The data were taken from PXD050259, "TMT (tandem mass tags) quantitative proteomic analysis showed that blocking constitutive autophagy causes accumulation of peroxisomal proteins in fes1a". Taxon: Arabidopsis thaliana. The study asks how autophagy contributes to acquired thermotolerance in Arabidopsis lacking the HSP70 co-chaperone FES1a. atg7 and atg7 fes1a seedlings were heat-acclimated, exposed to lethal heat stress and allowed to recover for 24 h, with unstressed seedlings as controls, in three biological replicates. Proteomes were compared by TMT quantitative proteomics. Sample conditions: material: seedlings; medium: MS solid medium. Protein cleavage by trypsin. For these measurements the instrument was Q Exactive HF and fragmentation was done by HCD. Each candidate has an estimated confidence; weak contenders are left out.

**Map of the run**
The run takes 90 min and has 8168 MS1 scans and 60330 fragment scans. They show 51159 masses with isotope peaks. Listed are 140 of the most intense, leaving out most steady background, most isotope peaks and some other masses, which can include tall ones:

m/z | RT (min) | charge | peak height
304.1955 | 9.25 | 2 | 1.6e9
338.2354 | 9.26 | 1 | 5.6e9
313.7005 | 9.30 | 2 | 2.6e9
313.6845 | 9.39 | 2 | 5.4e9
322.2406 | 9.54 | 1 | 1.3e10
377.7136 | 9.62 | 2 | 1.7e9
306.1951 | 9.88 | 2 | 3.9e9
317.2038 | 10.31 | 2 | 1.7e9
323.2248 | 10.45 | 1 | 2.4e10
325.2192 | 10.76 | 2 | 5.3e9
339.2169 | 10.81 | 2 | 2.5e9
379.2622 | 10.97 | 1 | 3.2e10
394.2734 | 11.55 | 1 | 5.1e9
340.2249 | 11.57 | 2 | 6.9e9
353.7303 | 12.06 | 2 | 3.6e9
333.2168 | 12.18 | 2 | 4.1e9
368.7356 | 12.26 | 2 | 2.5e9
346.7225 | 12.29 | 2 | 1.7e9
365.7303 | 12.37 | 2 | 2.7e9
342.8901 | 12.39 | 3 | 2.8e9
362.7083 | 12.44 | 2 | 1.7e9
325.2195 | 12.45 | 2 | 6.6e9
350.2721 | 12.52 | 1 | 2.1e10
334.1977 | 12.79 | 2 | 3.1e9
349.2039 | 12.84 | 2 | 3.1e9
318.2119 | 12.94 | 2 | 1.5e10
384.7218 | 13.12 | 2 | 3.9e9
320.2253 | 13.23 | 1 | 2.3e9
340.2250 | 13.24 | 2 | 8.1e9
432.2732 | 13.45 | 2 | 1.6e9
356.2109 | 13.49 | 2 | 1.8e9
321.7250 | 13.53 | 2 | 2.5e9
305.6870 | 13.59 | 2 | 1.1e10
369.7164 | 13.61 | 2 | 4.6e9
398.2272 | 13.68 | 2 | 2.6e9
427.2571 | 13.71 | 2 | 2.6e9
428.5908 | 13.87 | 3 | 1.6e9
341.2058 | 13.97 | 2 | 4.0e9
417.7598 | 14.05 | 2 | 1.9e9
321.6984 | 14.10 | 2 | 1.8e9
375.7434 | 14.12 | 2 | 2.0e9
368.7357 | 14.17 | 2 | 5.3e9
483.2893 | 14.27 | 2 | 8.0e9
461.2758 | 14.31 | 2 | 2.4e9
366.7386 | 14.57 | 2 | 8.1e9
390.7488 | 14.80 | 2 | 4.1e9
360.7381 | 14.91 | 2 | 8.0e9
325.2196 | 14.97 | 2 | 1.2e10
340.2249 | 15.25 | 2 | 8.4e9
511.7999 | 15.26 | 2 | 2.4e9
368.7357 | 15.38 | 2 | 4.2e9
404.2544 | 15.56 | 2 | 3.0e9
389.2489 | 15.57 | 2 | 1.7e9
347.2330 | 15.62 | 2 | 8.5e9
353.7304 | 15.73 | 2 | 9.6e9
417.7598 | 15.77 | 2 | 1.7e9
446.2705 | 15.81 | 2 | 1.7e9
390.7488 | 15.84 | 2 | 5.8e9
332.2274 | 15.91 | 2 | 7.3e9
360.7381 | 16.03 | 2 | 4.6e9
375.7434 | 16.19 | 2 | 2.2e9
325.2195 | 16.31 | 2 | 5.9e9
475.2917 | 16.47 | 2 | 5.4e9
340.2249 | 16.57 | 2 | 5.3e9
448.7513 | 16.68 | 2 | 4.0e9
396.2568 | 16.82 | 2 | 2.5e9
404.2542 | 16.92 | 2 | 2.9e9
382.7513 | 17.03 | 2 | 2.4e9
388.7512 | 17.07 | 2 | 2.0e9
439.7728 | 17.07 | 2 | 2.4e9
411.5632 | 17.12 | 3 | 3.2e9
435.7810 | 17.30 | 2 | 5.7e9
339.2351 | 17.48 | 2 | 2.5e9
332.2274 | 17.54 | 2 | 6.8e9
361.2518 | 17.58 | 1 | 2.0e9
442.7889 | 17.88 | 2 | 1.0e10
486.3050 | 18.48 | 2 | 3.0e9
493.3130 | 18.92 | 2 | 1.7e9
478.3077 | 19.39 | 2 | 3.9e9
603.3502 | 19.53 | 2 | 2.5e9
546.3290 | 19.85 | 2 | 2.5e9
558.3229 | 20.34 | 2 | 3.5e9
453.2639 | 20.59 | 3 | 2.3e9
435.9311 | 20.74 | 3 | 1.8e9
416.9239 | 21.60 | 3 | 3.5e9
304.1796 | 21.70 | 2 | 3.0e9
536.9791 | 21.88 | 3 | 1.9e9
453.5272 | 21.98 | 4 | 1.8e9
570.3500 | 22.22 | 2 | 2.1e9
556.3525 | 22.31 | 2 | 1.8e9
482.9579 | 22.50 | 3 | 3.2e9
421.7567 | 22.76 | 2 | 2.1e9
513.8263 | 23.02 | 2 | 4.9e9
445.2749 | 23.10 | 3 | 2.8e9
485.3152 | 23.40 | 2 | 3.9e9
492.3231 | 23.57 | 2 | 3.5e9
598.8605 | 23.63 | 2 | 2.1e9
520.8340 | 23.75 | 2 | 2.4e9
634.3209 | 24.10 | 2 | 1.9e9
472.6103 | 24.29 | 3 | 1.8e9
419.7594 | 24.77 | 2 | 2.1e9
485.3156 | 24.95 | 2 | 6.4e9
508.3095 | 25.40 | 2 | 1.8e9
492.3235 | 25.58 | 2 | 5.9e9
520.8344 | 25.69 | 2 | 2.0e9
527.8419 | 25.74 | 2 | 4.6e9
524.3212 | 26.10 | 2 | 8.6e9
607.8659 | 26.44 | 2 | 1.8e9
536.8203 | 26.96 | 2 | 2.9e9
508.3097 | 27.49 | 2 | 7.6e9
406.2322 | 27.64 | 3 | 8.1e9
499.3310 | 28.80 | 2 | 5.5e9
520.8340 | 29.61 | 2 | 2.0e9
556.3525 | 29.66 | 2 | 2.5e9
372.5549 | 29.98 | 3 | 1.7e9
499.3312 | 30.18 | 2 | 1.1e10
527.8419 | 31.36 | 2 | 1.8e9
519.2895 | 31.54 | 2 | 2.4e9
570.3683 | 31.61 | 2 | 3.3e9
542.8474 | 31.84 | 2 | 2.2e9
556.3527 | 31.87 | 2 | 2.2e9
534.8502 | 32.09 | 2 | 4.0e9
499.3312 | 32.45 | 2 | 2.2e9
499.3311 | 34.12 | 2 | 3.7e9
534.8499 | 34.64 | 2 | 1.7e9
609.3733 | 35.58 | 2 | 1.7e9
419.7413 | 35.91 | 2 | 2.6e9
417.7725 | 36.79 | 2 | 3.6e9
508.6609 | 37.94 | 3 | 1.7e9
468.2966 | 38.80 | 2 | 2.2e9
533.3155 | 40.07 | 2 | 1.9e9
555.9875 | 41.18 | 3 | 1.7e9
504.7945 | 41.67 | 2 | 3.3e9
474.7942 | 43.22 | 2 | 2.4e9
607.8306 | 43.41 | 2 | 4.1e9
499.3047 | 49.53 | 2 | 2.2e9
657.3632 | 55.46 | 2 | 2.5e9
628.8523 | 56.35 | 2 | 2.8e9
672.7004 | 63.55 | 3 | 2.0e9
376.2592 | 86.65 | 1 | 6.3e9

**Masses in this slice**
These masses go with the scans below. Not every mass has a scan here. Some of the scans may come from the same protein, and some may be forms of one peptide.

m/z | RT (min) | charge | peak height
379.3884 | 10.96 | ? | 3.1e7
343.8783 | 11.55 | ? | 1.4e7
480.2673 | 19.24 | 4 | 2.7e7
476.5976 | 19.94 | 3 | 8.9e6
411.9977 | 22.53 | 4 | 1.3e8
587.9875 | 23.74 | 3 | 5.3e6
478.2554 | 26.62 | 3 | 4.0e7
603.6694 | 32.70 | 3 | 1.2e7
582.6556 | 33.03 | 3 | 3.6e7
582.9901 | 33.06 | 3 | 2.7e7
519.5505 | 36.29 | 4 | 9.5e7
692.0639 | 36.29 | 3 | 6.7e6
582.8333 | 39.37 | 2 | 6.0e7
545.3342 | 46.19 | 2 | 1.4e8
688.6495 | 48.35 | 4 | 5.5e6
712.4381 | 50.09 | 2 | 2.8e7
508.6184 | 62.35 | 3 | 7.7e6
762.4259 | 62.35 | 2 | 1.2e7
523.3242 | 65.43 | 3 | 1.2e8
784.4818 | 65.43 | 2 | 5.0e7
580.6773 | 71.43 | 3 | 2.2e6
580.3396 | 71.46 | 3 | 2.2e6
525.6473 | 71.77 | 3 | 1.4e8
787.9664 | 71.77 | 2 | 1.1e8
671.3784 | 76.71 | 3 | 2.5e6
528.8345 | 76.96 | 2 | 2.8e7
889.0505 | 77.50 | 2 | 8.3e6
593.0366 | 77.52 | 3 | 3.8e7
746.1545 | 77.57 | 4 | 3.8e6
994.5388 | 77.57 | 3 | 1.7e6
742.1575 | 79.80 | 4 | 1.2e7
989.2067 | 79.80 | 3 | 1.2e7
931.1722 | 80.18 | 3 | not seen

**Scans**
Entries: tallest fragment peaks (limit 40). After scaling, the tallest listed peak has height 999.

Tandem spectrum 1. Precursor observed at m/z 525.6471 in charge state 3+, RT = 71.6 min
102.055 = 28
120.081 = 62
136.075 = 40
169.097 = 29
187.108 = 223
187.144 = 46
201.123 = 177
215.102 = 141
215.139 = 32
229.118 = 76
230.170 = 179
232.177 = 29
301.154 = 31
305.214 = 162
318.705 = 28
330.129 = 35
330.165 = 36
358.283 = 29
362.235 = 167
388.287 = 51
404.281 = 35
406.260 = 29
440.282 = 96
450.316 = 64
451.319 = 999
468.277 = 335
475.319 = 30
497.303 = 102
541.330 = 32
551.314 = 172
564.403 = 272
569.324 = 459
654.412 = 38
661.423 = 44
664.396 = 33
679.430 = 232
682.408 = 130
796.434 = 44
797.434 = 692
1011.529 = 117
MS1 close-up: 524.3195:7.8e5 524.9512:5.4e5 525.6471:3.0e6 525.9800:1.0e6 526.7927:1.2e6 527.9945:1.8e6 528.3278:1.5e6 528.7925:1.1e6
Proposed peptide: (tmtpro)-YTLDVDLK(tmtpro) - firm
Protein: Large ribosomal subunit protein eL27y (RPL27B, Q8LCL3) (or a close relative)
Peak identities:
y1 +K(tmtpro) 451.319
y2 +L 564.403
y3 +D 679.430
b1 +(tmtpro)-Y 468.277
b2 +T 569.324
b3 +L 682.408
b4 +D 797.434
b6 +VD 1011.529
y3-H2O 661.423
b2-H2O 551.314
b3-H2O 664.396
a1 440.282
a2 541.330
a3 654.412
DV-CO internal 187.108
TL-CO internal 187.144
LD-CO internal 201.123
DV internal 215.102
TL internal 215.139
LD internal 229.118
DVD internal 330.129
TLD internal 330.165
immonium Y 136.075
intact tag 305.214

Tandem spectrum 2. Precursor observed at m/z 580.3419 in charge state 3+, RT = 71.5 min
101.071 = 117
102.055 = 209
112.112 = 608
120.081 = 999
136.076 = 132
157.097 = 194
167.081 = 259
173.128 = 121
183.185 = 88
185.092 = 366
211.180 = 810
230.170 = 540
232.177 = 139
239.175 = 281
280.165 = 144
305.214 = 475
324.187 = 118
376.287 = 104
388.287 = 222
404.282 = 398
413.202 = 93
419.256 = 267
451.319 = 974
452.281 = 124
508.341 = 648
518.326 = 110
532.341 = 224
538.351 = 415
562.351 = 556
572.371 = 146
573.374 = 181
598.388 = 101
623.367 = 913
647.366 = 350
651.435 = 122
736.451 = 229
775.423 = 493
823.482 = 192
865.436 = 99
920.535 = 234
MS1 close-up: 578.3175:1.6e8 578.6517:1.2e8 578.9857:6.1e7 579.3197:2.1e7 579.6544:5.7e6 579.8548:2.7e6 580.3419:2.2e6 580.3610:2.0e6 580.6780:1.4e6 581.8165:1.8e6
Proposed peptide: (tmtpro)-NLDQLEALSK(tmtpro) - good
Protein: Nuclear pore complex protein NUP93A (NUP93A, O22224)
Peak identities:
y1 +K(tmtpro) 451.319
y2 +S 538.351
y3 +L 651.435
b1 +(tmtpro)-N 419.256
b2 +L 532.341
b3 +D 647.366
b4 +Q 775.423
immonium Q 101.071
immonium E 102.055
intact tag 305.214

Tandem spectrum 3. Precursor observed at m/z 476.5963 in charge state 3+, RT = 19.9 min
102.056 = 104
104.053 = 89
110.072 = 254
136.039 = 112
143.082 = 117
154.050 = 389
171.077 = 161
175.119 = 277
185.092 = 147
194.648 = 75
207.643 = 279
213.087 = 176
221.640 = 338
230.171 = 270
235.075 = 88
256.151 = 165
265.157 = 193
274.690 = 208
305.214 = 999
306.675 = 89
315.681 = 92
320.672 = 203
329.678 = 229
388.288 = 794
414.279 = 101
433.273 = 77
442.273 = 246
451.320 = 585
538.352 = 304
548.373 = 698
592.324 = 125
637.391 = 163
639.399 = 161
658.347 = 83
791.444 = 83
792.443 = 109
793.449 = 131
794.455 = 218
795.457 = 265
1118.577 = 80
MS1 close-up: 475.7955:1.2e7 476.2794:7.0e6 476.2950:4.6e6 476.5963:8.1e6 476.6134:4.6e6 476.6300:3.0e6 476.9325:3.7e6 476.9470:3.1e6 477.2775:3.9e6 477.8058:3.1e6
Proposed peptide: (tmtpro)-HSEMTSK(tmtpro) - firm
Protein: Calcium-transporting ATPase 2, endoplasmic reticulum-type (ECA2, O23087)
Peak identities:
y1 +K(tmtpro) 451.320
y2 +S 538.352
y3 +T 639.399
b1 +(tmtpro)-H 442.273
b1++ 221.640
b2++ +S 265.157
b3 +E 658.347
b3++ 329.678
b2-H2O++ 256.151
b3-H2O++ 320.672
a1 414.279
immonium E 102.056
immonium M 104.053
immonium H 110.072
intact tag 305.214

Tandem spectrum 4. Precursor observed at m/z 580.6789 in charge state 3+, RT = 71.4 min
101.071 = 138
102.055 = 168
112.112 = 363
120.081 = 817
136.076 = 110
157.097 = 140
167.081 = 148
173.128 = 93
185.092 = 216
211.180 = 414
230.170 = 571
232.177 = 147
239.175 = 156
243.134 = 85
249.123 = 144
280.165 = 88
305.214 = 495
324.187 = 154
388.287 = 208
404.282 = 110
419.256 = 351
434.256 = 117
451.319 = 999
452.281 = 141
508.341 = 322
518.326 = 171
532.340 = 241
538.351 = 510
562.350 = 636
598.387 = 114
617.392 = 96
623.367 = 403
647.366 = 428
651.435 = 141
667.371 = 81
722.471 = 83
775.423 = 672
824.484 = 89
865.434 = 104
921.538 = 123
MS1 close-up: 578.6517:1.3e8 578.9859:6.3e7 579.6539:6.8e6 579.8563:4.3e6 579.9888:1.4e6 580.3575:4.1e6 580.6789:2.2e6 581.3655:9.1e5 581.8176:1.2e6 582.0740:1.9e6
Proposed peptide: (tmtpro)-NLDQLEALSK(tmtpro) with an M+1 precursor - firm
Protein: Nuclear pore complex protein NUP93A (NUP93A, O22224)
Peak identities:
y1 +K(tmtpro) 451.319
y2 +S 538.351
y3 +L 651.435
y4 +A 722.471
b1 +(tmtpro)-N 419.256
b2 +L 532.340
b3 +D 647.366
b4 +Q 775.423
immonium Q 101.071
immonium E 102.055
intact tag 305.214

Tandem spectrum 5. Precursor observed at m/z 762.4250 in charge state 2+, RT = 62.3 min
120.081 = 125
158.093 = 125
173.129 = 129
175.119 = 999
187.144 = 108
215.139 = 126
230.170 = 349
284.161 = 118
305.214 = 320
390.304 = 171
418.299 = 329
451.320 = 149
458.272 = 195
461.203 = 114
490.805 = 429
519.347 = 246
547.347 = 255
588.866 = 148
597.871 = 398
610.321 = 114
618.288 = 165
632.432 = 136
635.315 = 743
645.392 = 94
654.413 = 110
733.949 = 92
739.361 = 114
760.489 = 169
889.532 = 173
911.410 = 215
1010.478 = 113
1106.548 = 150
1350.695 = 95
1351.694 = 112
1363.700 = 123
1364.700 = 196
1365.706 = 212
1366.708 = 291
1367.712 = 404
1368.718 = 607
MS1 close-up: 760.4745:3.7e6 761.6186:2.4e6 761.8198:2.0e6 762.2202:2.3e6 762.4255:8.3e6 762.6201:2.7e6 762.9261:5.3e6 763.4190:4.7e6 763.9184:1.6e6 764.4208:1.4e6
Proposed peptide: (tmtpro)-LTIQEPTFDR - firm
Protein: Aminopeptidase (Q9LT83)
Peak identities:
y1 +R 175.119
y5 635.315
y9 1106.548
b1 +(tmtpro)-L 418.299
b2 +T 519.347
b3 +I 632.432
b4 +Q 760.489
b5 +E 889.532
y1-NH3 158.093
y5-NH3 618.288
a1 390.304
PTFD internal 461.203
immonium F 120.081
intact tag 305.214

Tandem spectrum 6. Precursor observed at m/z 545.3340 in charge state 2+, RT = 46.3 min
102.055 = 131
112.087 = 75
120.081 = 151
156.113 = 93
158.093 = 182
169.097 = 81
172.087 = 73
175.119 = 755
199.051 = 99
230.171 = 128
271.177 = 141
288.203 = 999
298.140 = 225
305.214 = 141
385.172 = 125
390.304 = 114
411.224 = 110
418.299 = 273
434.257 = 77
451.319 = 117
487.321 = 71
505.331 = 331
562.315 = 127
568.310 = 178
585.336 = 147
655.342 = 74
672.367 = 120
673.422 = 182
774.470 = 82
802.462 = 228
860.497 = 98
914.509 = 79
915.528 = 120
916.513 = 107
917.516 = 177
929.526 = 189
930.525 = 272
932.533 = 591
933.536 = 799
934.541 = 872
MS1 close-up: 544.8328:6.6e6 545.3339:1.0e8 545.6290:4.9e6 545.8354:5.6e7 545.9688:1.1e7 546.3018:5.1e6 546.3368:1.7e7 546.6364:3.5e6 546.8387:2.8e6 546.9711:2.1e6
Proposed peptide: (tmtpro)-LSPAELR - firm
Protein: ATP sulfurylase 1, chloroplastic (APS1, Q9LIK9)
Peak identities:
y1 +R 175.119
y2 +L 288.203
y5 +PAE 585.336
y6 +S 672.367
b1 +(tmtpro)-L 418.299
b2 +S 505.331
b4 +PA 673.422
b5 +E 802.462
y1-NH3 158.093
y2-NH3 271.177
y5-NH3 568.310
y6-NH3 655.342
b2-H2O 487.321
a1 390.304
a5 774.470
PA internal 169.097
PAE internal 298.140
SPAE internal 385.172
PAEL internal 411.224
immonium E 102.055
immonium R-NH3 112.087
intact tag 305.214

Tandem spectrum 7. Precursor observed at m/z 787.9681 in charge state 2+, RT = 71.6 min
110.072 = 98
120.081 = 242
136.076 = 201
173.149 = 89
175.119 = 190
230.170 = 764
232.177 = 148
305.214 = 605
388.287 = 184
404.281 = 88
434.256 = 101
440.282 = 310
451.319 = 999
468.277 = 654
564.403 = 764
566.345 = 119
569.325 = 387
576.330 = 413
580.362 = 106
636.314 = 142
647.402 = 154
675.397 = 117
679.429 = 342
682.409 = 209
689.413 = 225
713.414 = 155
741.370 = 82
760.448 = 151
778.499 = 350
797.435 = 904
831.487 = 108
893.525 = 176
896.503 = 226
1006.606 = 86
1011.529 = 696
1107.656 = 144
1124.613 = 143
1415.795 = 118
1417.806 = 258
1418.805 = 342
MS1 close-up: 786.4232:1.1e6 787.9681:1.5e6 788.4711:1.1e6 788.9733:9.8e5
Same neutral mass as scan 1, at another charge and at about the same time. Shared peaks include that scan's b1, b2, b3, b4, b6, y1, y2 and y3.
Proposed peptide: (tmtpro)-YTLDVDLK(tmtpro) - firm
Protein: Large ribosomal subunit protein eL27y (RPL27B, Q8LCL3) (or a close relative)
Peak identities:
y1 +K(tmtpro) 451.319
y2 +L 564.403
y3 +D 679.429
y4 +V 778.499
y5 +D 893.525
y6 +L 1006.606
y7 +T 1107.656
b1 +(tmtpro)-Y 468.277
b2 +T 569.325
b3 +L 682.409
b4 +D 797.435
b5 +V 896.503
b6 +D 1011.529
b7 +L 1124.613
a1 440.282
immonium Y 136.076
intact tag 305.214

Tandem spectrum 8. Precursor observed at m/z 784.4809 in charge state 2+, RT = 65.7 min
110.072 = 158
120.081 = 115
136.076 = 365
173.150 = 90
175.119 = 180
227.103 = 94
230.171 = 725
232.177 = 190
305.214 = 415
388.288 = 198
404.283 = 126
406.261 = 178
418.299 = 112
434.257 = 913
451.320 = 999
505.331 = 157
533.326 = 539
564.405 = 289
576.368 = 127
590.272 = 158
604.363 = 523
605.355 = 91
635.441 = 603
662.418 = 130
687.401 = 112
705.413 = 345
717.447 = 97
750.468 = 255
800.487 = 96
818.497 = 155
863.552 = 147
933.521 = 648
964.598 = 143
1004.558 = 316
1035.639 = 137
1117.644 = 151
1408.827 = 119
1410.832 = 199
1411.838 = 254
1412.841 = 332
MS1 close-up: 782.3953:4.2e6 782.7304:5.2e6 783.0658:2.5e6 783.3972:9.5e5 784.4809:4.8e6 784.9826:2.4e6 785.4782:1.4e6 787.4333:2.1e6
Proposed peptide: (tmtpro)-EVATLDALK(tmtpro) - firm
Protein: Large ribosomal subunit protein eL27y (RPL27B, Q8LCL3)
Peak identities:
y1 +K(tmtpro) 451.320
y2 +L 564.405
y3 +A 635.441
y4 +D 750.468
y5 +L 863.552
y6 +T 964.598
y7 +A 1035.639
b1 +(tmtpro)-E 434.257
b2 +V 533.326
b3 +A 604.363
b4 +T 705.413
b5 +L 818.497
b6 +D 933.521
b7 +A 1004.558
b8 +L 1117.644
b4-H2O 687.401
b5-H2O 800.487
a1 406.261
a2 505.331
a3 576.368
intact tag 305.214

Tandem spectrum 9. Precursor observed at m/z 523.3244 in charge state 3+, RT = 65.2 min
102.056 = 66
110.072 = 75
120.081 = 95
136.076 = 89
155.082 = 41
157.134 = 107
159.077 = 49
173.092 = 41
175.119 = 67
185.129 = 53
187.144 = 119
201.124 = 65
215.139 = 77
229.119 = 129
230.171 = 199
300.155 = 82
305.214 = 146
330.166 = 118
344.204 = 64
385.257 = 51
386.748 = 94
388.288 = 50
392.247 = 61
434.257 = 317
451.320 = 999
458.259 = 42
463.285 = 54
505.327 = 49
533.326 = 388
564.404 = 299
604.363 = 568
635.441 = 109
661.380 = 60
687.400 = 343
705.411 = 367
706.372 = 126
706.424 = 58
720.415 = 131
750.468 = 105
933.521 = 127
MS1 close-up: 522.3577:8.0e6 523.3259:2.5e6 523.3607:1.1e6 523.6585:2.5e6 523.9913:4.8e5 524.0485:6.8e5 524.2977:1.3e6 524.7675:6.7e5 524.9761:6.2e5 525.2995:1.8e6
Same neutral mass as scan 8, at another charge. The peaks in common include scan 8's b2, b3, b4, b6, y1, y2, y3 and y4.
Proposed peptide: (tmtpro)-EVATLDALK(tmtpro) - firm
Protein: Large ribosomal subunit protein eL27y (RPL27B, Q8LCL3)
Peak identities:
y1 +K(tmtpro) 451.320
y2 +L 564.404
y3 +A 635.441
y4 +D 750.468
b1 +(tmtpro)-E 434.257
b2 +V 533.326
b3 +A 604.363
b4 +T 705.411
b6 +LD 933.521
b4-H2O 687.400
a2 505.327
AT-H2O internal 155.082
AL-CO internal 157.134
AT internal 173.092
AL internal 185.129
TL-CO internal 187.144
LD-CO internal 201.124
TL internal 215.139
LD internal 229.119
LDA internal 300.155
TLD internal 330.166
immonium E 102.056
intact tag 305.214

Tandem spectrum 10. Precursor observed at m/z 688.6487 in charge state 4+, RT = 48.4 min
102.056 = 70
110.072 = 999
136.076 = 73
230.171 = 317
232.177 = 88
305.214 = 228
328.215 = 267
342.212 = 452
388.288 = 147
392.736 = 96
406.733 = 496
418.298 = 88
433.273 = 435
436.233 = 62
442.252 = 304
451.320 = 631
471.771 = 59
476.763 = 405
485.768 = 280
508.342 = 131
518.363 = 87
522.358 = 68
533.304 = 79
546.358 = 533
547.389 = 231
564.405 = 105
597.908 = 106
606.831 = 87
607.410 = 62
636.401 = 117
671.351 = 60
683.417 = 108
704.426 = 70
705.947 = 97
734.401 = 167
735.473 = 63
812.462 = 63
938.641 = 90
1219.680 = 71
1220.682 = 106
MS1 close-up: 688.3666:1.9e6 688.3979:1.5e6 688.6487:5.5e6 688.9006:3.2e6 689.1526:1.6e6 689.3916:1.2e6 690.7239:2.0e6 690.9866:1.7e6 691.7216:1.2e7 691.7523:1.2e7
Proposed peptide: (tmtpro)-QIHEASLEESETPLK(tmtpro)K(tmtpro) - firm
Protein: Calcium-transporting ATPase 2, endoplasmic reticulum-type (ECA2, O23087)
Peak identities:
y1 +K(tmtpro) 451.320
y4++ +PLK(tmtpro) 547.389
y5++ +T 597.908
y7++ +SE 705.947
b1 +(tmtpro)-Q 433.273
b2 +I 546.358
b3 +H 683.417
b3++ 342.212
b4 +E 812.462
b4++ 406.733
b5++ +A 442.252
b6++ +S 485.768
b8++ +LE 606.831
b9++ +E 671.351
b6-H2O++ 476.763
b7-H2O++ 533.304
a2 518.363
immonium E 102.056
immonium H 110.072
intact tag 305.214

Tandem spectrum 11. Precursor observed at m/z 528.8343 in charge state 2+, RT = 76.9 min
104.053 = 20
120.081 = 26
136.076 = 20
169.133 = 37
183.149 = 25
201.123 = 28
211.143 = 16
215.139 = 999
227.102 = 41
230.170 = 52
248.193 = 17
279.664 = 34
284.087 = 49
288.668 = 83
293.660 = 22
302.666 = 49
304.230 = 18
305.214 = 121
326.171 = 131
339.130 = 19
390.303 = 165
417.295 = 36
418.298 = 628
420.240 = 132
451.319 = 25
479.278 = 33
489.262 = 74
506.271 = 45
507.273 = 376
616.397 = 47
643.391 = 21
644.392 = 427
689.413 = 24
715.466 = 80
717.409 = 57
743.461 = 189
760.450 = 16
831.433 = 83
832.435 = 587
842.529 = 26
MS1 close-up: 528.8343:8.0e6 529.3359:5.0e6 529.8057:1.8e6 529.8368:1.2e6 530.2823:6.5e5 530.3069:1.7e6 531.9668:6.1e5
Proposed peptide: (tmtpro)-LPEVVPV - good
Protein: ATP sulfurylase 1, chloroplastic (APS1, Q9LIK9)
Peak identities:
y2 +PV 215.139
b1 +(tmtpro)-L 418.298
b3 +PE 644.392
b4 +V 743.461
b5 +V 842.529
a1 390.303
a3 616.397
a4 715.466
PE internal 227.102
PEV internal 326.171
intact tag 305.214

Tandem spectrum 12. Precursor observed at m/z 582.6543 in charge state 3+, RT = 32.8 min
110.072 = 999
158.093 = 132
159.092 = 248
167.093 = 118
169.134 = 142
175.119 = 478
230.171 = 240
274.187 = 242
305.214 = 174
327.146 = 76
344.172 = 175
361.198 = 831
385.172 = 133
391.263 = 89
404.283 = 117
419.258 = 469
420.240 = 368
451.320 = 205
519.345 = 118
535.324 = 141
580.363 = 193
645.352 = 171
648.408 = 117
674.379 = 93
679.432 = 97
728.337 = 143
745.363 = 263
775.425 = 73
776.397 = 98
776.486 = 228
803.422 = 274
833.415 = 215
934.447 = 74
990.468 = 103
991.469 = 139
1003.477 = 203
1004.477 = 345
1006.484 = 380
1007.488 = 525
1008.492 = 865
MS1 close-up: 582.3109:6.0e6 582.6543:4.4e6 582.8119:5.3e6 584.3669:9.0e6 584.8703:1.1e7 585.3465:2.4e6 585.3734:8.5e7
Proposed peptide: (tmtpro)-DPAGMGHPVEK(tmtpro) - firm
Protein: ATP sulfurylase 1, chloroplastic (APS1, Q9LIK9) (or a close relative)
Peak identities:
y1 +K(tmtpro) 451.320
y2 +E 580.363
y3 +V 679.432
y4 +P 776.486
b1 +(tmtpro)-D 420.240
b4 +PAG 645.352
b5 +M 776.397
b6 +G 833.415
immonium H 110.072
intact tag 305.214

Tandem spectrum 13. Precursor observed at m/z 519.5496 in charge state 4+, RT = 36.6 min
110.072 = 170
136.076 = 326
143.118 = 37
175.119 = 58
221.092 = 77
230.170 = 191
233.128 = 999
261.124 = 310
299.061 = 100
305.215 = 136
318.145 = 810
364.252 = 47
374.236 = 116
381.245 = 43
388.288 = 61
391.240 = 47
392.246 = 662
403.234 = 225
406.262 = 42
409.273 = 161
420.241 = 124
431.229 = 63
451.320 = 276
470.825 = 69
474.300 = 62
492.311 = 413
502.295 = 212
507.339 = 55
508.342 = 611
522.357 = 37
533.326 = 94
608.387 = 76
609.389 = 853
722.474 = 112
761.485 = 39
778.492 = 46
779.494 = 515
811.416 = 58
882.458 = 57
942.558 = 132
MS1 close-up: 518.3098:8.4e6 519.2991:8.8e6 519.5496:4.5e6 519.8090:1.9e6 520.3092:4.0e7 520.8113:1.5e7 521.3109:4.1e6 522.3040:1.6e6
Proposed peptide: (tmtpro)-DLYDADHGK(tmtpro)K(tmtpro) with an M+1 precursor - good
Protein: ATP sulfurylase 1, chloroplastic (APS1, Q9LIK9) (or a close relative)
Peak identities:
y1 +K(tmtpro) 451.320
y3++ +GK(tmtpro) 470.825
b1 +(tmtpro)-D 420.241
b2 +L 533.326
b4 +YD 811.416
b5 +A 882.458
a1 392.246
immonium H 110.072
immonium Y 136.076
intact tag 305.215

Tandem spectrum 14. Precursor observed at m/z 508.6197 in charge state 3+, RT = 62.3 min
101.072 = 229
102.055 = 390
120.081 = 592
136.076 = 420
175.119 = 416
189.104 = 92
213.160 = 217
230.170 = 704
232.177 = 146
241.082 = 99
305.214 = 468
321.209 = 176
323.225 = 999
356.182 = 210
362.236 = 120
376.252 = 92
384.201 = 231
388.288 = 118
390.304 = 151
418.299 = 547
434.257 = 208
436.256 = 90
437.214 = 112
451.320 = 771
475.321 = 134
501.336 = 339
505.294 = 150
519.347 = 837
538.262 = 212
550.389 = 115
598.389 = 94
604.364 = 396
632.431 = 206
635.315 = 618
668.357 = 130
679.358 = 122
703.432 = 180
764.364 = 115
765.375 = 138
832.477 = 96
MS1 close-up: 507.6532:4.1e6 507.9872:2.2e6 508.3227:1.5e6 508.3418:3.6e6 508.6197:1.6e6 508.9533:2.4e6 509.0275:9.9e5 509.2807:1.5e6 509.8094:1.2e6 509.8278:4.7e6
Same neutral mass as scan 5, at another charge and at about the same time. Shared peaks include scan 5's b1, b2, b3, y1 and y5.
Proposed peptide: (tmtpro)-LTIQEPTFDR - firm
Protein: Aminopeptidase (Q9LT83)
Peak identities:
y1 +R 175.119
y3 +FD 437.214
y4 +T 538.262
y5 +P 635.315
y6 +E 764.364
b1 +(tmtpro)-L 418.299
b2 +T 519.347
b3 +I 632.431
b2-H2O 501.336
a1 390.304
immonium Q 101.072
immonium E 102.055
immonium F 120.081
intact tag 305.214

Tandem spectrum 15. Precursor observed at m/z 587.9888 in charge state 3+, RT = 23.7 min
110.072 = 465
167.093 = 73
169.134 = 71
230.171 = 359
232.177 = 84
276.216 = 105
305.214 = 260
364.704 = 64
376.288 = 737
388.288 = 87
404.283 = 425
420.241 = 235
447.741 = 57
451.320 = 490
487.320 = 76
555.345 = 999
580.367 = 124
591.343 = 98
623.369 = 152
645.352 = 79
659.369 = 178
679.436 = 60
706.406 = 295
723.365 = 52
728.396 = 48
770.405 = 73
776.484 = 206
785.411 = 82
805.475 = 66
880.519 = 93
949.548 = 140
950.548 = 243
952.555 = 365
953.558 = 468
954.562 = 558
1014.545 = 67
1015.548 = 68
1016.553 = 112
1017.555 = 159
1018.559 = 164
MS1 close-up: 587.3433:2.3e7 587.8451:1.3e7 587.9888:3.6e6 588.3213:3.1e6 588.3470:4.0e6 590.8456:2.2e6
Against scan 12, this peptide measures about 16.00 Da heavier. Shared peaks include scan 12's b1, b4, y1, y2, y3 and y4.
Proposed peptide: (tmtpro)-DPAGM(ox)GHPVEK(tmtpro) - firm
Protein: ATP sulfurylase 1, chloroplastic (APS1, Q9LIK9) (or a close relative)
Peak identities:
y1 +K(tmtpro) 451.320
y2 +E 580.367
y3 +V 679.436
y4 +P 776.484
b1 +(tmtpro)-D 420.241
b4 +PAG 645.352
y6-H2O 952.555
b6-CH4SO 785.411
immonium H 110.072
intact tag 305.214

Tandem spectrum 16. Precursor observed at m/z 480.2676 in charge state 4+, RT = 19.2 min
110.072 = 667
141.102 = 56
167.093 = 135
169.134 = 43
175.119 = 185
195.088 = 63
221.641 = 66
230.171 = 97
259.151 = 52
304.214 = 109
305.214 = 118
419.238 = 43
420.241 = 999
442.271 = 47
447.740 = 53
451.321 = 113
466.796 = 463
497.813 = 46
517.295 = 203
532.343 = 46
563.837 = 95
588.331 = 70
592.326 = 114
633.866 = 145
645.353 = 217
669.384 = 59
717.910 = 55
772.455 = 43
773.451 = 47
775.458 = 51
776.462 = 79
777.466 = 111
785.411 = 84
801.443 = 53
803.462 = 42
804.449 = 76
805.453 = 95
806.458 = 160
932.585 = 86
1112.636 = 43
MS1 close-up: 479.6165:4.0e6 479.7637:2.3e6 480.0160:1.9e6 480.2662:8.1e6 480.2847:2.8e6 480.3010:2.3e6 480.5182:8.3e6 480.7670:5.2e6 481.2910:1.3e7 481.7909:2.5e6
Against scan 15, this peptide measures about 156.10 Da heavier. Shared peaks include that scan's b1 and b4. Moved by the same mass: scan 15's y4 to 932.585 (y5 here).
Proposed peptide: (tmtpro)-DPAGM(ox)GHPVEK(tmtpro)R - firm
Protein: ATP sulfurylase 1, chloroplastic (APS1, Q9LIK9) (or a close relative)
Peak identities:
y1 +R 175.119
y2++ +K(tmtpro) 304.214
y5 +PVE 932.585
y5++ 466.796
y7++ +GH 563.837
b1 +(tmtpro)-D 420.241
b2 +P 517.295
b3 +A 588.331
b4 +G 645.353
b6-CH4SO 785.411
GH-CO internal 167.093
GH internal 195.088
immonium H 110.072
intact tag 305.214

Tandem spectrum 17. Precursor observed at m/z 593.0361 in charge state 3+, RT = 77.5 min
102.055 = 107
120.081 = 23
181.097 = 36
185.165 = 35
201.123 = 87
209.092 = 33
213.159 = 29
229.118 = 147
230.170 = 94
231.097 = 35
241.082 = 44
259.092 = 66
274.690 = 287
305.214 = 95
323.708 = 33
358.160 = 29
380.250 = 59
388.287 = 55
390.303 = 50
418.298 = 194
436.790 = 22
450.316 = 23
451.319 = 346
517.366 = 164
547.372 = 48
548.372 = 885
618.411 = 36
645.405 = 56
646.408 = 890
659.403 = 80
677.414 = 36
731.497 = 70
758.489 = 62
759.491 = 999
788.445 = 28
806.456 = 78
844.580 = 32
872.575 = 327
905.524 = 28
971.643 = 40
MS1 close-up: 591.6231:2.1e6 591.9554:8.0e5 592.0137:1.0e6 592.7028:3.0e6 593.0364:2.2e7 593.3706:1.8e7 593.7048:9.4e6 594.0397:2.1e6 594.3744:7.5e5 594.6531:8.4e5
Proposed peptide: (tmtpro)-LVELIVEEPK(tmtpro) - firm
Protein: ATP sulfurylase 1, chloroplastic (APS1, Q9LIK9)
Peak identities:
y1 +K(tmtpro) 451.319
y2 +P 548.372
y2++ 274.690
y3 +E 677.414
y4 +E 806.456
y5 +V 905.524
b1 +(tmtpro)-L 418.298
b2 +V 517.366
b3 +E 646.408
b4 +L 759.491
b5 +I 872.575
b6 +V 971.643
y3-H2O 659.403
y4-H2O 788.445
a1 390.303
a3 618.411
a4 731.497
a5 844.580
IV-CO internal 185.165
VE-CO internal 201.123
IV internal 213.159
VE internal 229.118
EE-CO internal 231.097
EE-H2O internal 241.082
EE internal 259.092
VEE internal 358.160
immonium E 102.055
intact tag 305.214

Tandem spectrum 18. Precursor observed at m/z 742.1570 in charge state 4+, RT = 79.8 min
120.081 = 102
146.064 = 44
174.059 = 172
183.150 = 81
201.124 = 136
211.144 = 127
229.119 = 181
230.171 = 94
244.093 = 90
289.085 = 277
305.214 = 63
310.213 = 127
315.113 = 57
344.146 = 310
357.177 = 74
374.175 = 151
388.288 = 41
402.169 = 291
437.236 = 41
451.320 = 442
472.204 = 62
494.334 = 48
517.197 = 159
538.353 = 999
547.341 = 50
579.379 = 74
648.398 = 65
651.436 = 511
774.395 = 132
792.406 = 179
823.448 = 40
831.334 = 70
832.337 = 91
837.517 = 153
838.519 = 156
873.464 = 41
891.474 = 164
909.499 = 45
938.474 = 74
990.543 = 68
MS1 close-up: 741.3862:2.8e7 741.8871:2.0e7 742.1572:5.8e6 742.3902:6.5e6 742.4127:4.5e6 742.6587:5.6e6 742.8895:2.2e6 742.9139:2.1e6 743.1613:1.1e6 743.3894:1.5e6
Proposed peptide: (tmtpro)-LDDGSVVNMSVPIVLAIDDEQK(tmtpro) - good
Protein: ATP sulfurylase 1, chloroplastic (APS1, Q9LIK9)
Peak identities:
y1 +K(tmtpro) 451.320
y2 +Q 579.379
y4 +DE 823.448
y5 +D 938.474
b5 792.406
b6 +V 891.474
b7 +V 990.543
b5-H2O 774.395
b6-H2O 873.464
intact tag 305.214

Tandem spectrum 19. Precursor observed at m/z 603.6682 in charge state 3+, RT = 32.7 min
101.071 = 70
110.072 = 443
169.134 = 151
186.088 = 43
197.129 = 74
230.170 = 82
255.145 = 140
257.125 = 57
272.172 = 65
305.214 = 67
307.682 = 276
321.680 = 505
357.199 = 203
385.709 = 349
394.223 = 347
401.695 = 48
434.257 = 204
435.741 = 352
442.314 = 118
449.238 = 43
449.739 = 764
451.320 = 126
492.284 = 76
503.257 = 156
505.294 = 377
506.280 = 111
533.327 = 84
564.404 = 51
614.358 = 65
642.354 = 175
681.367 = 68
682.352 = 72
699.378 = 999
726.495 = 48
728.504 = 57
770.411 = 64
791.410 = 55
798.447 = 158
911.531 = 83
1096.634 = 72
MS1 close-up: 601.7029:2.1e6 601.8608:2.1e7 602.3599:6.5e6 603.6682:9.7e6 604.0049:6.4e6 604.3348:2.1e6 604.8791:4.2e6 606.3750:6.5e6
Proposed peptide: (tmtpro)-EAHAGQLVPVGSSPR - firm
Protein: Nuclear pore complex protein NUP93A (NUP93A, O22224)
Peak identities:
y2 +PR 272.172
y5 +GSS 503.257
y7 +PV 699.378
y8 +V 798.447
y9 +L 911.531
b1 +(tmtpro)-E 434.257
b2 +A 505.294
b3 +H 642.354
b3++ 321.680
b4++ +A 357.199
b5 +G 770.411
b5++ 385.709
b6++ +Q 449.739
b7++ +L 506.280
y2-NH3 255.145
y7-H2O 681.367
y7-NH3 682.352
a3 614.358
VP-CO internal 169.134
GQ internal 186.088
VP internal 197.129
AGQ internal 257.125
immonium Q 101.071
immonium H 110.072
intact tag 305.214

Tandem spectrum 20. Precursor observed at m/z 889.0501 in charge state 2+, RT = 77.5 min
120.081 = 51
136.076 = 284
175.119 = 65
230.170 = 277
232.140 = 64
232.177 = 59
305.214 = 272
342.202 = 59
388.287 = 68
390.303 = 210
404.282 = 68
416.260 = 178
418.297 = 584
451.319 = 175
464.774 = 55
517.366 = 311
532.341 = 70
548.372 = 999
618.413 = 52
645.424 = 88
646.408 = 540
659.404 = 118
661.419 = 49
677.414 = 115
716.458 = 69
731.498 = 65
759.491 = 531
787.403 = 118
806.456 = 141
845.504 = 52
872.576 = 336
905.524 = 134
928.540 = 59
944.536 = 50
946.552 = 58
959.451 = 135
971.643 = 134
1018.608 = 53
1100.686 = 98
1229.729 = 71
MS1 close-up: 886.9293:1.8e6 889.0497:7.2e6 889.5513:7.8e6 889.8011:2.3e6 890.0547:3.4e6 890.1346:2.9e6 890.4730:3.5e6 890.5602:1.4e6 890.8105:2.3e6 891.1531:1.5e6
The same neutral mass as scan 17, at another charge and at about the same time. Recurring here: that scan's b4, b5, b6, y1, y2, y3, y4 and y5.
Proposed peptide: (tmtpro)-LVELIVEEPK(tmtpro) - firm
Protein: ATP sulfurylase 1, chloroplastic (APS1, Q9LIK9)
Peak identities:
y1 +K(tmtpro) 451.319
y2 +P 548.372
y3 +E 677.414
y4 +E 806.456
y5 +V 905.524
y6 +I 1018.608
b1 +(tmtpro)-L 418.297
b2 +V 517.366
b3 +E 646.408
b4 +L 759.491
b5 +I 872.576
b6 +V 971.643
b7 +E 1100.686
b8 +E 1229.729
y3-H2O 659.404
a1 390.303
a3 618.413
a4 731.498
VEL internal 342.202
intact tag 305.214

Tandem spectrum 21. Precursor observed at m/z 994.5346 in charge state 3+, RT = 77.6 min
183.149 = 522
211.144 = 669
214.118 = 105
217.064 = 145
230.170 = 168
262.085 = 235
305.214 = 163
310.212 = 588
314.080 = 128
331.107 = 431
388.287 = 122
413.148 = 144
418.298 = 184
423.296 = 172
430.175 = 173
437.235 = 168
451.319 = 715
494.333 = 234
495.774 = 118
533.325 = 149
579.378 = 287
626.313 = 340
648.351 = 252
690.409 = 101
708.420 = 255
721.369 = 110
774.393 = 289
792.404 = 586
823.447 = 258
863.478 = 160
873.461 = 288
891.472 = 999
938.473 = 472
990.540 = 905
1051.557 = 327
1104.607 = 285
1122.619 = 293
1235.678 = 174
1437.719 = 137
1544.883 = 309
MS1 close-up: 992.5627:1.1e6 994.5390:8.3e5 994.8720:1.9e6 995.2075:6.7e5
Relative to scan 18, this peptide measures about 15.98 Da heavier. Recurring here: that scan's b5, b6, b7, y1, y2, y4 and y5.
Proposed peptide: (tmtpro)-LDDGSVVNM(ox)SVPIVLAIDDEQK(tmtpro) - firm
Protein: ATP sulfurylase 1, chloroplastic (APS1, Q9LIK9)
Peak identities:
y1 +K(tmtpro) 451.319
y2 +Q 579.378
y3 +E 708.420
y4 +D 823.447
y5 +D 938.473
y6 +I 1051.557
y8 +LA 1235.678
y11 +PIV 1544.883
b1 +(tmtpro)-L 418.298
b2 +D 533.325
b3 +D 648.351
b5 +GS 792.404
b6 +V 891.472
b7 +V 990.540
b11 1437.719
y3-H2O 690.409
b5-H2O 774.393
b6-H2O 873.461
a6 863.478
PI-CO internal 183.149
PI internal 211.144
VN internal 214.118
NM(ox) internal 262.085
VPI internal 310.212
PIVL internal 423.296
PIVLA internal 494.333
intact tag 305.214

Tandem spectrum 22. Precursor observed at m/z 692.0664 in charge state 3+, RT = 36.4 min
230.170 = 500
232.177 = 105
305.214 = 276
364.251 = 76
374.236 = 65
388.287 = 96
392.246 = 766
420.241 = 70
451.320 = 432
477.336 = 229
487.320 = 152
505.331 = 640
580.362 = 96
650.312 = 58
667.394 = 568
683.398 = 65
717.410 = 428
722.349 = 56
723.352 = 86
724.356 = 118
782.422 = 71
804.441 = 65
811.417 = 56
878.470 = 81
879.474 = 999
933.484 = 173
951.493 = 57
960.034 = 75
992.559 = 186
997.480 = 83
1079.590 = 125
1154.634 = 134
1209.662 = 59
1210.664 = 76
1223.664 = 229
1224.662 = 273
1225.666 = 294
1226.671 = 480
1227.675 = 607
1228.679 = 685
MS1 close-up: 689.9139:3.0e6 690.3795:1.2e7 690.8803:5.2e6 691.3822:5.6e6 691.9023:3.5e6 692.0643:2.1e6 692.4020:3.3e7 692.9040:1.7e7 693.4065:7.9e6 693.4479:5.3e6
Proposed peptide: (tmtpro)-DLYDADHGK(tmtpro)K(tmtpro) - fair; or (tmtpro)-SLHGK(tmtpro)M(ox)SQEK(tmtpro) with an M+1 precursor - speculative
Protein: ATP sulfurylase 1, chloroplastic (APS1, Q9LIK9) (or a close relative), if the peptide is right
Peak identities (first sequence):
y1 +K(tmtpro) 451.320
b1 +(tmtpro)-D 420.241
b4 +LYD 811.417
b6 +AD 997.480
a1 392.246
a2 505.331
intact tag 305.214
Likely also present: (tmtpro)-SLPDSEK(tmtpro) (2+), giving y2 580.362, y3 667.394, b4 717.410, y4 782.422, b5 804.441, y5 879.474, b6 933.484, y6 992.559

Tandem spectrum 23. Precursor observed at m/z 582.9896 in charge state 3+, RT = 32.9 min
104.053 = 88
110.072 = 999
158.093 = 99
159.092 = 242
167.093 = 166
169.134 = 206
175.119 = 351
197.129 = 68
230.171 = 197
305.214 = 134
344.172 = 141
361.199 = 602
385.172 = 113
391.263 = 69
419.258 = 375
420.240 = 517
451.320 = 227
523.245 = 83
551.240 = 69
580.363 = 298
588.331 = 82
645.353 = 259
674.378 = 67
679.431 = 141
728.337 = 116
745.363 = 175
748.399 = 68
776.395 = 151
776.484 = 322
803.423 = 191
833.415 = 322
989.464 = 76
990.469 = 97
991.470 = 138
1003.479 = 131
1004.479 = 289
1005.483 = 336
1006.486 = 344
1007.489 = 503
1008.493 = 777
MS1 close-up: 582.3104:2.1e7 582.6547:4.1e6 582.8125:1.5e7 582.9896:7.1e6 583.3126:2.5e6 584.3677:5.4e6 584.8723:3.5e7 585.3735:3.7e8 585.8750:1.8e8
Proposed peptide: (tmtpro)-DPAGMGHPVEK(tmtpro) with an M+1 precursor - firm
Protein: ATP sulfurylase 1, chloroplastic (APS1, Q9LIK9) (or a close relative)
Peak identities:
y1 +K(tmtpro) 451.320
y2 +E 580.363
y3 +V 679.431
y4 +P 776.484
b1 +(tmtpro)-D 420.240
b3 +PA 588.331
b4 +G 645.353
b5 +M 776.395
b6 +G 833.415
a5 748.399
PAGMGH internal 551.240
immonium M 104.053
immonium H 110.072
intact tag 305.214

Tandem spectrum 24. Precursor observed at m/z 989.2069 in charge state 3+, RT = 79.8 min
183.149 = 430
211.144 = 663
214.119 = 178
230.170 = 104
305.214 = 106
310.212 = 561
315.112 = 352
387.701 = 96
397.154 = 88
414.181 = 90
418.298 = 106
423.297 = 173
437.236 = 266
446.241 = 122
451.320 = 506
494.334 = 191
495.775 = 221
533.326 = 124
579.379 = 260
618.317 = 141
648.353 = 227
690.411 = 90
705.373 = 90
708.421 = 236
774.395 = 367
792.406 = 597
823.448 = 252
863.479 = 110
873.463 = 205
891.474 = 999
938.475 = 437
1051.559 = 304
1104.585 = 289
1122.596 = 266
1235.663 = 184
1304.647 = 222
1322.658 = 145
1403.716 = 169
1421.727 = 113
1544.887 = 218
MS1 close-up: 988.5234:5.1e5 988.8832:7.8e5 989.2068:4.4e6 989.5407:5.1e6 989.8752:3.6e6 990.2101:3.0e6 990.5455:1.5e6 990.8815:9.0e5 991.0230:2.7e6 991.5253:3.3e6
Same neutral mass as scan 18, in a different charge state and at about the same time. The peaks in common include scan 18's b5, b6, y1, y2, y4 and y5.
Proposed peptide: (tmtpro)-LDDGSVVNMSVPIVLAIDDEQK(tmtpro) - firm
Protein: ATP sulfurylase 1, chloroplastic (APS1, Q9LIK9)
Peak identities:
y1 +K(tmtpro) 451.320
y2 +Q 579.379
y3 +E 708.421
y4 +D 823.448
y5 +D 938.475
y6 +I 1051.559
y7 +A 1122.596
y11 1544.887
b1 +(tmtpro)-L 418.298
b2 +D 533.326
b3 +D 648.353
b4 +G 705.373
b5 +S 792.406
b6 +V 891.474
b8 +VN 1104.585
b10 +MS 1322.658
b11 +V 1421.727
y3-H2O 690.411
b5-H2O 774.395
b6-H2O 873.463
b10-H2O 1304.647
b11-H2O 1403.716
a6 863.479
PI-CO internal 183.149
PI internal 211.144
VN internal 214.119
VPI internal 310.212
PIVL internal 423.297
PIVLA internal 494.334
intact tag 305.214

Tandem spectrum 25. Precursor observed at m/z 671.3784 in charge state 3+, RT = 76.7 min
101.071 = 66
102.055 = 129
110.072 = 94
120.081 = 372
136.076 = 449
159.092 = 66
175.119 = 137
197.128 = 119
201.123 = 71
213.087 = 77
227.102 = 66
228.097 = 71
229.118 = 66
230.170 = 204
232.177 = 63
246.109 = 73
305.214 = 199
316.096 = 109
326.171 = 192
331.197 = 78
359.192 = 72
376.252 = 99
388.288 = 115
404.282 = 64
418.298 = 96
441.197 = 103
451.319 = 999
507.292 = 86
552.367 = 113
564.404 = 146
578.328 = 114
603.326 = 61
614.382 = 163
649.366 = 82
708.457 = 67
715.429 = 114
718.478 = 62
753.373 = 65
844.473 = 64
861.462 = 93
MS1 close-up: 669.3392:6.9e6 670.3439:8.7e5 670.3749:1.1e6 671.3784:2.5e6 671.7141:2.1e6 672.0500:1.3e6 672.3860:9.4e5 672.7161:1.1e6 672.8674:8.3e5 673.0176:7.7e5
Proposed peptide: TSGLILAGNDILETYK(tmtpro) - good
Protein: Nuclear pore complex protein NUP93A (NUP93A, O22224)
Peak identities:
y1 +K(tmtpro) 451.319
y2 +Y 614.382
y3 +T 715.429
y4 +E 844.473
b3 +TSG 246.109
b4 +L 359.192
b3-H2O 228.097
a4 331.197
immonium E 102.055
immonium Y 136.076
intact tag 305.214

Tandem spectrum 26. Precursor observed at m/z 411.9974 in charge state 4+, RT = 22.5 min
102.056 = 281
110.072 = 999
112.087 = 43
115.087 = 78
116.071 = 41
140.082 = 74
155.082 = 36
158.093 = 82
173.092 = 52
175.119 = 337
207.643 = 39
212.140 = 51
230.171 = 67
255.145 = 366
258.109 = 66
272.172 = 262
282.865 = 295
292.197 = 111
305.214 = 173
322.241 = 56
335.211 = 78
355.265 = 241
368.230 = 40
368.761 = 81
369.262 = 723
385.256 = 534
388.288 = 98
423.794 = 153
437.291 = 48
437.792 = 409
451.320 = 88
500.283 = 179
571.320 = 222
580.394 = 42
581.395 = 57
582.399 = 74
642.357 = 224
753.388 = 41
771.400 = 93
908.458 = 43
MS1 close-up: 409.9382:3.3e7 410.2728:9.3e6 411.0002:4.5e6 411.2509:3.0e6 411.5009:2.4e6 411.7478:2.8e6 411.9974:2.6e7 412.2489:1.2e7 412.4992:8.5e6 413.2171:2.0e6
Proposed peptide: (tmtpro)-K(tmtpro)HEAADLPR - firm
Protein: ATP sulfurylase 1, chloroplastic (APS1, Q9LIK9) (or a close relative)
Peak identities:
y1 +R 175.119
y2 +P 272.172
y3 +L 385.256
y4 +D 500.283
y5 +A 571.320
y6 +A 642.357
y7 +E 771.400
y8 +H 908.458
b1++ +(tmtpro)-K(tmtpro) 369.262
b2++ +H 437.792
b2+++ 292.197
b3+++ +E 335.211
y1-NH3 158.093
y2-NH3 255.145
y3-NH3 368.230
y7-H2O 753.388
AAD internal 258.109
immonium E 102.056
immonium H 110.072
immonium R-NH3 112.087
intact tag 305.214

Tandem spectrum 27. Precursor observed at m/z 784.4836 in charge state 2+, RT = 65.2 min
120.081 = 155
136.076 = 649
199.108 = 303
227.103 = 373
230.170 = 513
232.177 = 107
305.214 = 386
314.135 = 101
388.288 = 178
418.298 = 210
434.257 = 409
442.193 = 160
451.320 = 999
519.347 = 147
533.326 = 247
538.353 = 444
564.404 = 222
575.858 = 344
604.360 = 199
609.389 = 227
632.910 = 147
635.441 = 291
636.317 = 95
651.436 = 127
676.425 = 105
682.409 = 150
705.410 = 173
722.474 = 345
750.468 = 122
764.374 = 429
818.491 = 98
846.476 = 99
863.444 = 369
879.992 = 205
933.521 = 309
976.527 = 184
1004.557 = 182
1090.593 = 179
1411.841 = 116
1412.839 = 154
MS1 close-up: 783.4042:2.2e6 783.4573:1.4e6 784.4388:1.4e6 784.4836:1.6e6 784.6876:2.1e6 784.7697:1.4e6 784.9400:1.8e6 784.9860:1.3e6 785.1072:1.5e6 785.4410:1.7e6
Same neutral mass as scan 9, in a different charge state and at about the same time. Shared peaks include scan 9's b2, b3, b4, b6, y1, y2, y3 and y4.
Proposed peptide: (tmtpro)-EVATLDALK(tmtpro) - firm
Protein: Large ribosomal subunit protein eL27y (RPL27B, Q8LCL3)
Peak identities:
y1 +K(tmtpro) 451.320
y2 +L 564.404
y3 +A 635.441
y4 +D 750.468
b1 +(tmtpro)-E 434.257
b2 +V 533.326
b3 +A 604.360
b4 +T 705.410
b5 +L 818.491
b6 +D 933.521
b7 +A 1004.557
intact tag 305.214

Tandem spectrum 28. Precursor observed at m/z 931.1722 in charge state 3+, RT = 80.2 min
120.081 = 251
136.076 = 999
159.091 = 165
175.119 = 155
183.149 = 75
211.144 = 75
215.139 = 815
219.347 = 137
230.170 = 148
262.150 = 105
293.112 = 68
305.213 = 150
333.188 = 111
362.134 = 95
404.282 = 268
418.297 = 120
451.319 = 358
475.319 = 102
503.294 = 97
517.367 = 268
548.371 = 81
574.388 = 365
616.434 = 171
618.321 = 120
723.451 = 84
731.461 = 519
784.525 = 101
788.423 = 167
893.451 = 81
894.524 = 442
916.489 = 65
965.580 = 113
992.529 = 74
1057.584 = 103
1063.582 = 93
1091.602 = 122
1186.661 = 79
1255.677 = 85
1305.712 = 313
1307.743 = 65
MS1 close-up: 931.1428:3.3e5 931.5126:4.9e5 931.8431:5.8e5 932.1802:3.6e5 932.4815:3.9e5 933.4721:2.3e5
Proposed peptide: (tmtpro)-VLVDYYESLTPAGNGRLPEVVPV - good
Protein: ATP sulfurylase 1, chloroplastic (APS1, Q9LIK9)
Peak identities:
y2 +PV 215.139
y9 965.580
b1 +(tmtpro)-V 404.282
b2 +L 517.367
b3 +V 616.434
b4 +D 731.461
b5 +Y 894.524
b6 +Y 1057.584
LP-CO internal 183.149
LP internal 211.144
YE internal 293.112
immonium Y 136.076
intact tag 305.213

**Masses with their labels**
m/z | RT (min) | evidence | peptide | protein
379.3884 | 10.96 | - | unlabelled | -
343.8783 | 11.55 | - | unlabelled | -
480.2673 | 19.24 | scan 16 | (tmtpro)-DPAGM(ox)GHPVEK(tmtpro)R | APS1 (or a close relative)
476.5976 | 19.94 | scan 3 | (tmtpro)-HSEMTSK(tmtpro) | ECA2
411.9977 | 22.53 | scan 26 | (tmtpro)-K(tmtpro)HEAADLPR | APS1 (or a close relative)
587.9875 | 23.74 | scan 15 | (tmtpro)-DPAGM(ox)GHPVEK(tmtpro) | APS1 (or a close relative)
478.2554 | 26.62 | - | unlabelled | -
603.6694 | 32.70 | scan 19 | (tmtpro)-EAHAGQLVPVGSSPR | NUP93A
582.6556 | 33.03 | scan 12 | (tmtpro)-DPAGMGHPVEK(tmtpro) | APS1 (or a close relative)
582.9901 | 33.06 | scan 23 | (tmtpro)-DPAGMGHPVEK(tmtpro) with an M+1 precursor | APS1 (or a close relative)
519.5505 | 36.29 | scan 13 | (tmtpro)-DLYDADHGK(tmtpro)K(tmtpro) with an M+1 precursor | APS1 (or a close relative)
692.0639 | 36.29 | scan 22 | (tmtpro)-DLYDADHGK(tmtpro)K(tmtpro) (uncertain) | APS1 (or a close relative), if the peptide is right
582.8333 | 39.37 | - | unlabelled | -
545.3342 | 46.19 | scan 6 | (tmtpro)-LSPAELR | APS1
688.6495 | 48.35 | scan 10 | (tmtpro)-QIHEASLEESETPLK(tmtpro)K(tmtpro) | ECA2
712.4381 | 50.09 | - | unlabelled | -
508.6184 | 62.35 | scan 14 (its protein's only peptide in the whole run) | (tmtpro)-LTIQEPTFDR | Aminopeptidase (Q9LT83) (rests on one peptide)
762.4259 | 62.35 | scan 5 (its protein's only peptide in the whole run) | (tmtpro)-LTIQEPTFDR | Aminopeptidase (Q9LT83) (rests on one peptide)
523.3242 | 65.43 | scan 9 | (tmtpro)-EVATLDALK(tmtpro) | RPL27B
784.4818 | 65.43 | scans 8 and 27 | (tmtpro)-EVATLDALK(tmtpro) | RPL27B
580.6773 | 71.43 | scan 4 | (tmtpro)-NLDQLEALSK(tmtpro) with an M+1 precursor | NUP93A
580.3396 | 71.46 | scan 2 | (tmtpro)-NLDQLEALSK(tmtpro) | NUP93A
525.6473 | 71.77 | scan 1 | (tmtpro)-YTLDVDLK(tmtpro) | RPL27B (or a close relative)
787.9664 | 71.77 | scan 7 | (tmtpro)-YTLDVDLK(tmtpro) | RPL27B (or a close relative)
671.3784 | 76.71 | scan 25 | TSGLILAGNDILETYK(tmtpro) | NUP93A
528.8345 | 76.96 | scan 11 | (tmtpro)-LPEVVPV | APS1
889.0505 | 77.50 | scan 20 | (tmtpro)-LVELIVEEPK(tmtpro) | APS1
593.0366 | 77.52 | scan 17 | (tmtpro)-LVELIVEEPK(tmtpro) | APS1
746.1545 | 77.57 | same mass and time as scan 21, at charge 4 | (tmtpro)-LDDGSVVNM(ox)SVPIVLAIDDEQK(tmtpro) | APS1
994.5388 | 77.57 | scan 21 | (tmtpro)-LDDGSVVNM(ox)SVPIVLAIDDEQK(tmtpro) | APS1
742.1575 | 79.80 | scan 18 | (tmtpro)-LDDGSVVNMSVPIVLAIDDEQK(tmtpro) | APS1
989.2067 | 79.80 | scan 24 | (tmtpro)-LDDGSVVNMSVPIVLAIDDEQK(tmtpro) | APS1
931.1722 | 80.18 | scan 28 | (tmtpro)-VLVDYYESLTPAGNGRLPEVVPV | APS1

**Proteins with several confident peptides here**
- Scans 1, 7, 8, 9 and 27: 2 peptides of Large ribosomal subunit protein eL27y (RPL27B, Q8LCL3). These scans cover residues 85-101 of its 135 residues. 1 of the peptides could also come from a close relative.
- Scans 2, 4, 19 and 25: 3 peptides of Nuclear pore complex protein NUP93A (NUP93A, O22224). These scans cover residues 36-45, 168-182 and 718-733 of its 861 residues.
- Scans 3 and 10: 2 peptides of Calcium-transporting ATPase 2, endoplasmic reticulum-type (ECA2, O23087). These scans cover residues 245-260 and 564-570 of its 1054 residues.
- Scans 6, 11, 12, 13, 15, 16, 17, 18, 20, 21, 23, 24, 26 and 28: 9 peptides of ATP sulfurylase 1, chloroplastic (APS1, Q9LIK9). These scans cover residues 58-67, 72-80, 122-143, 226-232, 351-372 and 441-463 of its 463 residues. 4 of the peptides could also come from a close relative. Scan 22 may belong here too.